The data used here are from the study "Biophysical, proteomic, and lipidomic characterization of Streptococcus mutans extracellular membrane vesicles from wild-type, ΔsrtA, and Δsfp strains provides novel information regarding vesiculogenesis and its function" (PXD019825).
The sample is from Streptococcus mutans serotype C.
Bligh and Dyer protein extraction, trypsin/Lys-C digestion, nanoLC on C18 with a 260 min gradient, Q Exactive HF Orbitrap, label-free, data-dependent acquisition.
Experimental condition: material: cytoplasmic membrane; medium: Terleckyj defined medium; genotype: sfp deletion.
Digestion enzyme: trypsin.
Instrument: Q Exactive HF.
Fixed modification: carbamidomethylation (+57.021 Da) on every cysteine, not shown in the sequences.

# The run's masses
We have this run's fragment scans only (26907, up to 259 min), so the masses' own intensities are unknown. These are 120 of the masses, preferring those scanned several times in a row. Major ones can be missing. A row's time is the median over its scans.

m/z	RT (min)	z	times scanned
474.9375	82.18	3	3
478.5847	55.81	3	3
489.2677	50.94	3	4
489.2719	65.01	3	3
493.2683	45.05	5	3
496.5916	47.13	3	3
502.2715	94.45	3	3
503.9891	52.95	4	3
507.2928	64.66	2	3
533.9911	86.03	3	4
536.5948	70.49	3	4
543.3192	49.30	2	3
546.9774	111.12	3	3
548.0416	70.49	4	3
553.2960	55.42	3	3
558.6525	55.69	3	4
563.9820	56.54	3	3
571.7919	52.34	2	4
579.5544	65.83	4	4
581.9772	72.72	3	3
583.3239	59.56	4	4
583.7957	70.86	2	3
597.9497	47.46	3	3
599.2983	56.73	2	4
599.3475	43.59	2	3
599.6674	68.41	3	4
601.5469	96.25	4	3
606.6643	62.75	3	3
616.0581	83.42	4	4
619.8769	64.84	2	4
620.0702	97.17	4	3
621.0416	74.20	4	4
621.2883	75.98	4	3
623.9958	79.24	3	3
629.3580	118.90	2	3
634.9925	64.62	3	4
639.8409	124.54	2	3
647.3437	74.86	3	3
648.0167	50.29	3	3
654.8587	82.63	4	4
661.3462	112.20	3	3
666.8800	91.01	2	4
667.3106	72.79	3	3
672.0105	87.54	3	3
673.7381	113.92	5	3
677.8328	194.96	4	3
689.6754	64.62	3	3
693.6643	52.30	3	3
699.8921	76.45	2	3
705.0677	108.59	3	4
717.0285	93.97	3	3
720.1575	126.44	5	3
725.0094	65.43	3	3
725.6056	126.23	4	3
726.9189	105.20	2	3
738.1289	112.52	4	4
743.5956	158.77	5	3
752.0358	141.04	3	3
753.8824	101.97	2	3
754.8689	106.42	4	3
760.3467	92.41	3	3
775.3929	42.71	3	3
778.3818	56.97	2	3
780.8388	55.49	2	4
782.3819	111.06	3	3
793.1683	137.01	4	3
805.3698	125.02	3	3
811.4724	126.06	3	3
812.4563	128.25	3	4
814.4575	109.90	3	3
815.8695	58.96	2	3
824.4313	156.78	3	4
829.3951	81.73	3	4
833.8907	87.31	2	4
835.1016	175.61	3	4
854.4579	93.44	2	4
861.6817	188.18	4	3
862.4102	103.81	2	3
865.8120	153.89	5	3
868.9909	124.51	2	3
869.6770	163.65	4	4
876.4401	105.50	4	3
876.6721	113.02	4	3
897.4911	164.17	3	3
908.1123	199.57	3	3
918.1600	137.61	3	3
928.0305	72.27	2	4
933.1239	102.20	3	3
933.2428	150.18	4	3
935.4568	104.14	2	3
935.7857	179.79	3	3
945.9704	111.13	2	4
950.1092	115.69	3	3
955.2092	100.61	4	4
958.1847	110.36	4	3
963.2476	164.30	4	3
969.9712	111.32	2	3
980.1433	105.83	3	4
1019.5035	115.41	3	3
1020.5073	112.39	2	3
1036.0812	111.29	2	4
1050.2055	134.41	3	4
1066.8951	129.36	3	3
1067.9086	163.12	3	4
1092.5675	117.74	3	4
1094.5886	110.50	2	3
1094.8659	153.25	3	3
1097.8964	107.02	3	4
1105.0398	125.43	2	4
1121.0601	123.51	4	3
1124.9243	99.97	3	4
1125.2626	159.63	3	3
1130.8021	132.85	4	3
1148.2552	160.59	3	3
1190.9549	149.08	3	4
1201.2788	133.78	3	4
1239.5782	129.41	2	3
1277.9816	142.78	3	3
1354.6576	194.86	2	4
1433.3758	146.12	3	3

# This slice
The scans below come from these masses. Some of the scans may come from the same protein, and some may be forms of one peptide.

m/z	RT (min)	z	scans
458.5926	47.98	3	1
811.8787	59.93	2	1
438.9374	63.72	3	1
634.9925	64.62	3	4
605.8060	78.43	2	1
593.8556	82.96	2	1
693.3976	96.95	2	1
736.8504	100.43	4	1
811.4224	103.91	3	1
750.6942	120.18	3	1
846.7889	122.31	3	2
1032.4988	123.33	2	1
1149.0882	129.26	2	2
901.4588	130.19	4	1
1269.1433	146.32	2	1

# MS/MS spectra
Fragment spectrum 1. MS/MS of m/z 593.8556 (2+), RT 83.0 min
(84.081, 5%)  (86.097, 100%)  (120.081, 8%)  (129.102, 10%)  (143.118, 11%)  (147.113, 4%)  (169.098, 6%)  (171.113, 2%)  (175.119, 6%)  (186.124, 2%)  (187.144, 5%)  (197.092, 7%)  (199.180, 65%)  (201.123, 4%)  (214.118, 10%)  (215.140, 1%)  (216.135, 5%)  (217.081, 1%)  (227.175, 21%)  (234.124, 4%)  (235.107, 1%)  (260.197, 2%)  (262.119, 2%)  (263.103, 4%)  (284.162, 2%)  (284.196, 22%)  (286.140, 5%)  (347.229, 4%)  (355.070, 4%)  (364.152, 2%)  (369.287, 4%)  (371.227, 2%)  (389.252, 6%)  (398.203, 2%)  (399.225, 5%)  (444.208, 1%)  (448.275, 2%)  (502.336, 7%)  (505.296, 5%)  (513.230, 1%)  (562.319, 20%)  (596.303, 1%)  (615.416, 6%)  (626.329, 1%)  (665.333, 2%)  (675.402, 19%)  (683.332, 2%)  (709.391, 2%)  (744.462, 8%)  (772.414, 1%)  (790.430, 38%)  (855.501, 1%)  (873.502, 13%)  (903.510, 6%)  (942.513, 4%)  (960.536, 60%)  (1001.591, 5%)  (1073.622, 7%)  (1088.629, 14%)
Best candidate: LLGIDLGGTSIK [0.99]
From: Glucokinase (glk, Q8DVE8)
Assigned peaks:
| m/z | ion |
|---|---|
| 86.097 | L/I immonium |
| 199.180 | a2 |
| 960.536 | y10 |
| 790.430 | y8 |
| 284.196 | b3 |
| 227.175 | b2 |
| 562.319 | y6 |
| 675.402 | y7 |
| 143.118 | int LG-CO |
| 129.102 | y1-H2O |
| 1073.622 | y11 |
| 903.510 | y9 |
| 505.296 | y5 |
| 286.140 | int GID |
| 399.225 | int LGID |
| 84.081 | K-NH3 immonium |
| 147.113 | y1 |
| 942.513 | y10-H2O |
| 201.123 | int SI |
| 347.229 | y3 |
| 171.113 | int LG |
| 448.275 | y4 |
| 260.197 | y2 |
| 772.414 | y8-H2O |

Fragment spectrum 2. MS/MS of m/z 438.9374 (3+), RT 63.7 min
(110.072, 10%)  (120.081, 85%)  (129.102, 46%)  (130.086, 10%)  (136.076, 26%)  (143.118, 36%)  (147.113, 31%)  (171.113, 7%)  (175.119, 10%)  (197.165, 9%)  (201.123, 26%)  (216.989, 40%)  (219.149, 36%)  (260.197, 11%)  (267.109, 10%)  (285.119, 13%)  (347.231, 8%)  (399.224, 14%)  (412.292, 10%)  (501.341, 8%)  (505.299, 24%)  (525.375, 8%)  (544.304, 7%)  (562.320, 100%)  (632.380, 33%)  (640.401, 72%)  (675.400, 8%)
Relative to scan 1, the neutral mass is about 128.09 Da heavier. Recurring here: that scan's y1, y2, y3, y5, y6 and y7. Moved by the same mass: scan 1's b3 to 412.292 (b4 here).
Best candidate: KLLGIDLGGTSIK [0.99]
From: Glucokinase (glk, Q8DVE8)
Assigned peaks:
| m/z | ion |
|---|---|
| 562.320 | y6 |
| 640.401 | b6 |
| 129.102 | y1-H2O |
| 143.118 | int LG-CO |
| 147.113 | y1 |
| 201.123 | int SI |
| 505.299 | y5 |
| 399.224 | int LGID |
| 260.197 | y2 |
| 412.292 | b4 |
| 130.086 | y1-NH3 |
| 675.400 | y7 |
| 525.375 | b5 |
| 347.231 | y3 |
| 544.304 | y6-H2O |
| 171.113 | int LG |

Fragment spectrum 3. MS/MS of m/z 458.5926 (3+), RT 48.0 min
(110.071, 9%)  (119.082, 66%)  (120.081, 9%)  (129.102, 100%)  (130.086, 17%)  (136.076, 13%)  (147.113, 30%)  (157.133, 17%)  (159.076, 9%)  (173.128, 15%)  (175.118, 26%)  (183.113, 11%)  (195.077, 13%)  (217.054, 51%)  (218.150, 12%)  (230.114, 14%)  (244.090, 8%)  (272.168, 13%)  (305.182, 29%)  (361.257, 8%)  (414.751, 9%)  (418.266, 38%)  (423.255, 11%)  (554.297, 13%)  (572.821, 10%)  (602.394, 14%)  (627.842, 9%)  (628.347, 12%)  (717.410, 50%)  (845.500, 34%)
Best candidate: TQDAIKDALLSAK [0.99]
From: ATP phosphoribosyltransferase regulatory subunit (hisZ, Q8DTQ5)
Assigned peaks:
| m/z | ion |
|---|---|
| 129.102 | y1-H2O |
| 717.410 | y7 |
| 418.266 | y4 |
| 845.500 | y8 |
| 147.113 | y1 |
| 305.182 | y3 |
| 130.086 | y1-NH3 |
| 230.114 | b2 |
| 602.394 | y6 |
| 218.150 | y2 |
| 628.347 | y12-NH3²⁺ |
| 423.255 | y8²⁺ |
| 572.821 | y11²⁺ |
| 159.076 | int SA |
| 414.751 | y8-NH3²⁺ |

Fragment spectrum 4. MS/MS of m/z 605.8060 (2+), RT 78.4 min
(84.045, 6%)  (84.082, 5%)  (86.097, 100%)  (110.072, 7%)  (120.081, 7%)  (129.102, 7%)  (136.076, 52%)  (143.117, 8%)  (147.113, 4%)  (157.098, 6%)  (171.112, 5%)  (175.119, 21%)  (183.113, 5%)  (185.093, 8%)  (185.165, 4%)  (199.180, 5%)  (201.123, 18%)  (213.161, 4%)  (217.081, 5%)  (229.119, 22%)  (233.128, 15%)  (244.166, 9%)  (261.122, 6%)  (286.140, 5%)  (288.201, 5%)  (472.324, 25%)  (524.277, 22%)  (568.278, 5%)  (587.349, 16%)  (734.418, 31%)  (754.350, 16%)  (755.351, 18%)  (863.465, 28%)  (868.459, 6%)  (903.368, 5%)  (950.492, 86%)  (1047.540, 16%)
Best candidate: YPSEFN(deam)ALIR [0.99]
From: ATP phosphoribosyltransferase regulatory subunit (hisZ, Q8DTQ5)
Assigned peaks:
| m/z | ion |
|---|---|
| 86.097 | L/I immonium |
| 950.492 | y8 |
| 136.076 | Y immonium |
| 734.418 | y6 |
| 863.465 | y7 |
| 472.324 | y4 |
| 524.277 | y9²⁺ |
| 175.119 | y1 |
| 587.349 | y5 |
| 1047.540 | y9 |
| 233.128 | a2 |
| 185.093 | int PS |
| 120.081 | F immonium |
| 261.122 | b2 |
| 84.045 | E-H2O immonium |
| 157.098 | int PS-CO |
| 288.201 | y2 |
| 217.081 | int SE |

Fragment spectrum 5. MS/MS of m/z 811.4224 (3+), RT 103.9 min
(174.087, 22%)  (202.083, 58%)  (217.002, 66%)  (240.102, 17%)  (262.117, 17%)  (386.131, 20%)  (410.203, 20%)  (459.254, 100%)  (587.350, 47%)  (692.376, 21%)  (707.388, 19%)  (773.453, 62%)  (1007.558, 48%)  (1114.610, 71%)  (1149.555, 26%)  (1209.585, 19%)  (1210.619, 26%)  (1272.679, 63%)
Best candidate: (pyro)-QQLGLDEVLLMPEYKPPHVDK [0.60]
From: Probable nicotinate-nucleotide adenylyltransferase (nadD, Q8DSI6), if the peptide is right
Assigned peaks:
| m/z | ion |
|---|---|
| 692.376 | y6 |
| 410.203 | b4 |
| 240.102 | b2 |

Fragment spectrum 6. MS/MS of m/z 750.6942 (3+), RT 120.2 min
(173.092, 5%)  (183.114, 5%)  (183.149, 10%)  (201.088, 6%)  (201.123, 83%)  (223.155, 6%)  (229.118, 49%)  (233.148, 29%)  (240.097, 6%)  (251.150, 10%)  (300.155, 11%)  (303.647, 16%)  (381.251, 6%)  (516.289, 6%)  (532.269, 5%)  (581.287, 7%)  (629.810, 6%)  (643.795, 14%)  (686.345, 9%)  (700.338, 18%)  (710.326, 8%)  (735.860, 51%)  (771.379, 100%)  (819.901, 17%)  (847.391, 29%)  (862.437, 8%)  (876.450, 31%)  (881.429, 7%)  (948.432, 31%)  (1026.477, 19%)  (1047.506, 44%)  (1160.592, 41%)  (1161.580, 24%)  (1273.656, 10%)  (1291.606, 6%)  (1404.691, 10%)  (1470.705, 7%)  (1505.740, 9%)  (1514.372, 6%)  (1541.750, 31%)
Best candidate: DLAEQGMTMLIVTHEMGFAR [0.99]
From: Amino acid ABC transporter ATP-binding protein (IGS65_004090, A0AAX1K593)
Assigned peaks:
| m/z | ion |
|---|---|
| 201.123 | a2 |
| 229.118 | b2 |
| 1047.506 | y9 |
| 1160.592 | y10 |
| 948.432 | y8 |
| 847.391 | y7 |
| 300.155 | b3 |
| 1404.691 | y12 |
| 1273.656 | y11 |
| 1505.740 | y13 |
| 710.326 | y6 |
| 581.287 | y5 |
| 201.088 | int AE |
| 173.092 | int AE-CO |

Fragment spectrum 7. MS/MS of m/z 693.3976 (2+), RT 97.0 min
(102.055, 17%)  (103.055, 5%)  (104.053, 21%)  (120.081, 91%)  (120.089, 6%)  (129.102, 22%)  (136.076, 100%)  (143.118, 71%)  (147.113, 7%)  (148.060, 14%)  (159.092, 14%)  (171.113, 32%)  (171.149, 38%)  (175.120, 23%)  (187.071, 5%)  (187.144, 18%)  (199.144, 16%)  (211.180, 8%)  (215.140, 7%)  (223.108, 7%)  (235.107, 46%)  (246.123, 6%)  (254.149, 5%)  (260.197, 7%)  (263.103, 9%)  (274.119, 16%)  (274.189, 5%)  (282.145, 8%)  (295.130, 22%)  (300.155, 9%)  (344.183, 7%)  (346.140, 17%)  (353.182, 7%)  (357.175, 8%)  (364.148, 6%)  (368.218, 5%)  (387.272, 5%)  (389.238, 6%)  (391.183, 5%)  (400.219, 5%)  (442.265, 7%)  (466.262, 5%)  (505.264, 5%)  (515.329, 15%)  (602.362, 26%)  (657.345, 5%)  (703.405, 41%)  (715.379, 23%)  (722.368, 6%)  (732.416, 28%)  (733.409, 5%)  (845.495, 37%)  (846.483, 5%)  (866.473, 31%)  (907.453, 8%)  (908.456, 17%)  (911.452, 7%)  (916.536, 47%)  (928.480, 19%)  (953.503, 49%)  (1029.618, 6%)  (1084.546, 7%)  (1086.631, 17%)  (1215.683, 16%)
Best candidate: GIEGLAIETIELK [0.99]
From: Probable nicotinate-nucleotide adenylyltransferase (nadD, Q8DSI6)
Assigned peaks:
| m/z | ion |
|---|---|
| 143.118 | a2 |
| 916.536 | y8 |
| 845.495 | y7 |
| 171.113 | b2 |
| 732.416 | y6 |
| 129.102 | y1-H2O |
| 102.055 | E immonium |
| 1086.631 | y10 |
| 1215.683 | y11 |
| 300.155 | b3 |
| 282.145 | b3-H2O |
| 357.175 | b4 |
| 147.113 | y1 |
| 344.183 | int IET |
| 260.197 | y2 |
| 1029.618 | y9 |
| 389.238 | y3 |
Apparently also in the isolation window: VVSWYDNEMSYTSQLVR (3+), giving y1 175.120, b2 199.144, y2 274.189, y3 387.272, y4 515.329, y5 602.362, y6 703.405, y7 866.473, y8 953.503, y9 1084.546

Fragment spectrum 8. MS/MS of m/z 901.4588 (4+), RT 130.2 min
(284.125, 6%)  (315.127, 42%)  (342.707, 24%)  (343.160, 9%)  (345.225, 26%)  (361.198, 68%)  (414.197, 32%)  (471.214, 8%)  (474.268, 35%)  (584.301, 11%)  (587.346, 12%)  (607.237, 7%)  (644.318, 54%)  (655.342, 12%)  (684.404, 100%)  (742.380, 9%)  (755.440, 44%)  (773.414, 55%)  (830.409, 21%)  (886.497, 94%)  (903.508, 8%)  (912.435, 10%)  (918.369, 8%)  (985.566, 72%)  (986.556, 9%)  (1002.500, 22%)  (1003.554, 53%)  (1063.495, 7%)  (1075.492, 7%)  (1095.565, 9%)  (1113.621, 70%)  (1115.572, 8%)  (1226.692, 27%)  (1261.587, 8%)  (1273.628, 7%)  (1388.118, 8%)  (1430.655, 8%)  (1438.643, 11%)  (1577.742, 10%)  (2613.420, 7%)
Best candidate: ENIGMVFQHFNLFPHM(ox)TVLDNVTFAPIELGR [0.80] / ENIGM(ox)VFQHFNLFPHMTVLDNVTFAPIELGR [0.10]
From: Amino acid ABC transporter ATP-binding protein (IGS65_004090, A0AAX1K593)
Assigned peaks under the best match:
| m/z | ion |
|---|---|
| 684.404 | y6 |
| 644.318 | b6 |
| 1003.554 | y9 |
| 755.440 | y7 |
| 474.268 | y4 |
| 414.197 | b4 |
| 345.225 | y3 |
| 342.707 | y6²⁺ |
| 587.346 | y5 |
| 1577.742 | b13 |
| 343.160 | int LDN |

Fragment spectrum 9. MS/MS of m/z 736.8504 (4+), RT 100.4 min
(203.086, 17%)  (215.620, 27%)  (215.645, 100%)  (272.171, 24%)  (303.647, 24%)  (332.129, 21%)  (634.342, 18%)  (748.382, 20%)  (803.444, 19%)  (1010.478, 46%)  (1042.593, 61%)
Best candidate: VIFTDGGQFLEDGSPEEIFDNPQHPR [0.60]
From: Amino acid ABC transporter ATP-binding protein (IGS65_004090, A0AAX1K593), if the peptide is right
Assigned peaks:
| m/z | ion |
|---|---|
| 1010.478 | y8 |
| 272.171 | y2 |
| 748.382 | y6 |
| 634.342 | y5 |

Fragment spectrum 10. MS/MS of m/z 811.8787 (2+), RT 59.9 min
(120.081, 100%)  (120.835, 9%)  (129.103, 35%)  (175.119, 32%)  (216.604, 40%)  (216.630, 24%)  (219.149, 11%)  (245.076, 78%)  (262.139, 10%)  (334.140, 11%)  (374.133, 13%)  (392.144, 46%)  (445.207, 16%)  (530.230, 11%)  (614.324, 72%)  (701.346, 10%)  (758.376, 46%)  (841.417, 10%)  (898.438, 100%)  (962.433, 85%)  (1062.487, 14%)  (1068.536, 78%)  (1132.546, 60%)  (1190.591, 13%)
Best candidate: EDFVGIGM(ox)GSPGAVDR [0.99]
From: Glucokinase (glk, Q8DVE8)
Assigned peaks:
| m/z | ion |
|---|---|
| 120.081 | F immonium |
| 898.438 | y10-CH4SO |
| 962.433 | y10 |
| 1068.536 | y12-CH4SO |
| 245.076 | b2 |
| 614.324 | y6 |
| 1132.546 | y12 |
| 392.144 | b3 |
| 758.376 | y8 |
| 175.119 | y1 |
| 374.133 | b3-H2O |
| 841.417 | y9-CH4SO |

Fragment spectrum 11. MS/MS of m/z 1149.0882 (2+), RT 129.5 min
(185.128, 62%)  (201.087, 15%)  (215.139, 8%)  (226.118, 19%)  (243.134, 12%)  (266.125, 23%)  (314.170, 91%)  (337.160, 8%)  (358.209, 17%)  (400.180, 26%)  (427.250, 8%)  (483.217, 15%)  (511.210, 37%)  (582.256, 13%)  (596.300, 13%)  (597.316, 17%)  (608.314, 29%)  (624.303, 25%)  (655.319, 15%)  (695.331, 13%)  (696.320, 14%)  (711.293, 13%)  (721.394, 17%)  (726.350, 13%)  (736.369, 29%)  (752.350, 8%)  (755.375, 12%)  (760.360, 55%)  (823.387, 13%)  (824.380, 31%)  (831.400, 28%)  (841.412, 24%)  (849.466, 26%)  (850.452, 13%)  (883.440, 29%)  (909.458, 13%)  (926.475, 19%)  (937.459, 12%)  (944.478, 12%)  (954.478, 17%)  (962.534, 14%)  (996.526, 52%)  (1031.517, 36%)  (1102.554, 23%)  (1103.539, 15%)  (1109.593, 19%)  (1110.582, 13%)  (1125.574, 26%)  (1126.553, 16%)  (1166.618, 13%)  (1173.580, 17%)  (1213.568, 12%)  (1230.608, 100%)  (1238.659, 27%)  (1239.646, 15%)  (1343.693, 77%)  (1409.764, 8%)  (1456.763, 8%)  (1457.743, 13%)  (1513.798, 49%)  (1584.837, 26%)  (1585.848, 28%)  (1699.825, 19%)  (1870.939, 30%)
Best candidate: IAELGNDAGIIGAASLAHQFLES [0.99]
From: Glucokinase (glk, Q8DVE8)
Assigned peaks:
| m/z | ion |
|---|---|
| 1230.608 | y12 |
| 314.170 | b3 |
| 1343.693 | y13 |
| 185.128 | b2 |
| 760.360 | y6 |
| 1513.798 | y15 |
| 1031.517 | y9 |
| 824.380 | b9-NH3 |
| 1870.939 | y19 |
| 1585.848 | y16 iso1 |
| 831.400 | y7 |
| 400.180 | int LGND |
| 1584.837 | y16 |
| 841.412 | b9 |
| 266.125 | int HQ |
| 1102.554 | y10 |
| 926.475 | y8-H2O |
| 954.478 | b10 |
| 1173.580 | y11 |
| 201.087 | int AE |
| 696.320 | b7-NH3 |
| 695.331 | b7-H2O |
| 850.452 | y17²⁺ |
| 823.387 | b9-H2O |
| 944.478 | y8 |
| 937.459 | b10-NH3 |
| 1213.568 | y12-NH3 |
| 243.134 | int EL |
| 427.250 | b4 |
| 337.160 | int AHQ |
| 215.139 | int EL-CO |
| 1456.763 | y14 |

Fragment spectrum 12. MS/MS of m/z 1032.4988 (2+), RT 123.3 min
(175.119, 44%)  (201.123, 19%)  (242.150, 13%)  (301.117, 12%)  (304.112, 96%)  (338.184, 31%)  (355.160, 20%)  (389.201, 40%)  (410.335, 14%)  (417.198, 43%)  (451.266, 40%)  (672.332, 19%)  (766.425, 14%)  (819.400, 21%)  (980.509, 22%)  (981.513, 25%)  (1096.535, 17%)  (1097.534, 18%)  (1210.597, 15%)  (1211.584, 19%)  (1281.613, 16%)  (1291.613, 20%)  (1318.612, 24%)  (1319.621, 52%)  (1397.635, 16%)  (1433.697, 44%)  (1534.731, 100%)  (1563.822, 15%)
Best candidate: TSDILPEQFDVFYQFSK [0.90]
From: Glucanase (SMU_1432c, Q8CVC4)
Assigned peaks:
| m/z | ion |
|---|---|
| 304.112 | b3 |
| 417.198 | b4 |
| 389.201 | a4 |
| 819.400 | y6 |
| 355.160 | int PEQ |
| 672.332 | y5 |

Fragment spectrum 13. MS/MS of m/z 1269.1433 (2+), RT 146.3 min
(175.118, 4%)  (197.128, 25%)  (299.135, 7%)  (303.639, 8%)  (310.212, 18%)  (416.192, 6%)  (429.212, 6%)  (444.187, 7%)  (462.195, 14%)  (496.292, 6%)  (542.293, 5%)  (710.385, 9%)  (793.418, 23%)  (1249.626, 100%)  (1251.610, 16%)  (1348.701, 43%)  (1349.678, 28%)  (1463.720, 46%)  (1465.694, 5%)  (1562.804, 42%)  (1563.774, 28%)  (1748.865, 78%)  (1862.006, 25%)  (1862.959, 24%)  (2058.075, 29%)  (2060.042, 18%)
Best candidate: AGTSYPVIWVDVPLMDISSSMIR [0.90]
From: Probable nicotinate-nucleotide adenylyltransferase (nadD, Q8DSI6)
Assigned peaks:
| m/z | ion |
|---|---|
| 1249.626 | y11 |
| 1748.865 | y15 |
| 1463.720 | y13 |
| 1348.701 | y12 |
| 2058.075 | y18 |
| 197.128 | int PV |
| 793.418 | y7 |
| 310.212 | int PVI |
| 462.195 | b5-H2O |
| 710.385 | int PVIWVD |
| 299.135 | b4-H2O |
| 496.292 | int PVIW |
| 175.118 | y1 |

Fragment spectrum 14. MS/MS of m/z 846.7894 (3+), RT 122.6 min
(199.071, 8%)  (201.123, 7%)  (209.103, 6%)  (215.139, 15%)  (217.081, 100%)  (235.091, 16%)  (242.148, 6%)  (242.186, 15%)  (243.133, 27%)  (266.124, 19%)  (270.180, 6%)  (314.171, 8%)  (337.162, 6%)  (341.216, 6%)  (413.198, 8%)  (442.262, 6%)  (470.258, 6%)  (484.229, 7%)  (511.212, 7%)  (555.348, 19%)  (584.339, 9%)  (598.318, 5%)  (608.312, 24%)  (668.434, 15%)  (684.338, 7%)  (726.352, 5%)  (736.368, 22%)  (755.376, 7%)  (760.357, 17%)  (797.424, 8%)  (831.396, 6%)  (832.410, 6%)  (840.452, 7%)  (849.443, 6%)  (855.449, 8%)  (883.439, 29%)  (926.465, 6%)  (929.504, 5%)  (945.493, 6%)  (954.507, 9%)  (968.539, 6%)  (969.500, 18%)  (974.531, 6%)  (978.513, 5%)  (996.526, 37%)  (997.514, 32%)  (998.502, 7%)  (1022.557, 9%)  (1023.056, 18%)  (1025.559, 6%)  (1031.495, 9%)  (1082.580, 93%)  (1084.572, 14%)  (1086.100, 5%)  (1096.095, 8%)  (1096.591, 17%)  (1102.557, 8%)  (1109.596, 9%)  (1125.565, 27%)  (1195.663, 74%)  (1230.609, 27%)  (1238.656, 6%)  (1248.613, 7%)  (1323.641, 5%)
Compared with scan 11, this peptide measures about 241.18 Da heavier. The peaks in common include scan 11's y6, y7, y10 and y12. Shifted by that mass: scan 11's b3 to 555.348 (b5 here), b4 to 668.434 (b6 here), b9 to 1082.580 (b11 here), b10 to 1195.663 (b12 here).
Best candidate: IKIAELGNDAGIIGAASLAHQFLES [0.99]
From: Glucokinase (glk, Q8DVE8)
Assigned peaks:
| m/z | ion |
|---|---|
| 217.081 | y2-H2O |
| 1082.580 | b11 |
| 1195.663 | b12 |
| 1230.609 | y12 |
| 243.133 | int EL |
| 266.124 | int HQ |
| 555.348 | b5 |
| 1023.056 | b21²⁺ iso1 |
| 760.357 | y6 |
| 1096.591 | b22²⁺ iso1 |
| 235.091 | y2 |
| 215.139 | int EL-CO |
| 242.186 | b2 |
| 668.434 | b6 |
| 1022.557 | b21²⁺ |
| 1102.557 | y10 |
| 1096.095 | b22²⁺ |
| 314.171 | int IAE |
| 484.229 | int AHQF |
| 201.123 | int SL |
| 831.396 | y7 |
| 1025.559 | b10 |
| 926.465 | y8-H2O |
| 341.216 | int GIIG |
| 337.162 | int AHQ |
| 242.148 | int AGI |
| 442.262 | int KIAE |
| 209.103 | int AH |

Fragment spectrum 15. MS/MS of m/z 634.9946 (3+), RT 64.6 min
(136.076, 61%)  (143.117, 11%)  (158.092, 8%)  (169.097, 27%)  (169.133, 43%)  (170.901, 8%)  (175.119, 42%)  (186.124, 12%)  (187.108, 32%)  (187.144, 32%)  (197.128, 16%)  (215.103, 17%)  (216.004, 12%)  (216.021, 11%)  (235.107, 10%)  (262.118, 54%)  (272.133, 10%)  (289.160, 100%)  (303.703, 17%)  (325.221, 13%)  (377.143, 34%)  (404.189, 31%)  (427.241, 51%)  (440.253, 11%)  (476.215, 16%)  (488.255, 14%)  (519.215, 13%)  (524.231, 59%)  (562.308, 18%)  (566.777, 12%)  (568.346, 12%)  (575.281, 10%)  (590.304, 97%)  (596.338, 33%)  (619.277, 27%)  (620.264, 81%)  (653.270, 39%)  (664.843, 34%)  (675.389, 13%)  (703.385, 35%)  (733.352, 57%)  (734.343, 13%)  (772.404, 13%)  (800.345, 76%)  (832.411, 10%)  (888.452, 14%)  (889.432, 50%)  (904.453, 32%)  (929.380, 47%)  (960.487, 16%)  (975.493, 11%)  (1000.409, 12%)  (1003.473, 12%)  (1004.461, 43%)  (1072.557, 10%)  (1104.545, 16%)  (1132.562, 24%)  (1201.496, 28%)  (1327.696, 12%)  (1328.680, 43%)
Best candidate: no reliable match

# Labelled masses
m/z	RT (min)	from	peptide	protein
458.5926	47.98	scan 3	TQDAIKDALLSAK	hisZ
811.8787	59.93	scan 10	EDFVGIGM(ox)GSPGAVDR	glk
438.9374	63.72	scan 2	KLLGIDLGGTSIK	glk
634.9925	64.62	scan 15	unknown	-
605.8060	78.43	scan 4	YPSEFN(deam)ALIR	hisZ
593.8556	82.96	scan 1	LLGIDLGGTSIK	glk
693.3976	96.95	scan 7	GIEGLAIETIELK	nadD
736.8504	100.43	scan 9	VIFTDGGQFLEDGSPEEIFDNPQHPR (uncertain)	Amino acid ABC transporter ATP-binding protein (A0AAX1K593), if the peptide is right
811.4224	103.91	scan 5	(pyro)-QQLGLDEVLLMPEYKPPHVDK (uncertain)	nadD, if the peptide is right
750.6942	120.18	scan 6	DLAEQGMTMLIVTHEMGFAR	Amino acid ABC transporter ATP-binding protein (A0AAX1K593)
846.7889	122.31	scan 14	IKIAELGNDAGIIGAASLAHQFLES	glk
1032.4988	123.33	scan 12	TSDILPEQFDVFYQFSK	Glucanase (Q8CVC4)
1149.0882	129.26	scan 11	IAELGNDAGIIGAASLAHQFLES	glk
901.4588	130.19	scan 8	ENIGMVFQHFNLFPHM(ox)TVLDNVTFAPIELGR (site uncertain)	Amino acid ABC transporter ATP-binding protein (A0AAX1K593)
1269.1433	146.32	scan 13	AGTSYPVIWVDVPLMDISSSMIR	nadD

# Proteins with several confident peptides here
- Scans 1, 2, 10, 11 and 14: 5 peptides of Glucokinase (glk, Q8DVE8). These scans cover residues 4-16, 63-78 and 299-323 of its 323 residues.
- Scans 3 and 4: 2 peptides of ATP phosphoribosyltransferase regulatory subunit (hisZ, Q8DTQ5). These scans cover residues 127-139 and 196-205 of its 320 residues.
- Scans 6 and 8: 2 peptides of Amino acid ABC transporter ATP-binding protein (IGS65_004090, A0AAX1K593). These scans cover residues 81-111 and 185-204 of its 246 residues. Scan 9 may belong here too.
- Scans 7 and 13: 2 peptides of Probable nicotinate-nucleotide adenylyltransferase (nadD, Q8DSI6). These scans cover residues 88-100 and 160-182 of its 210 residues. Scan 5 may belong here too.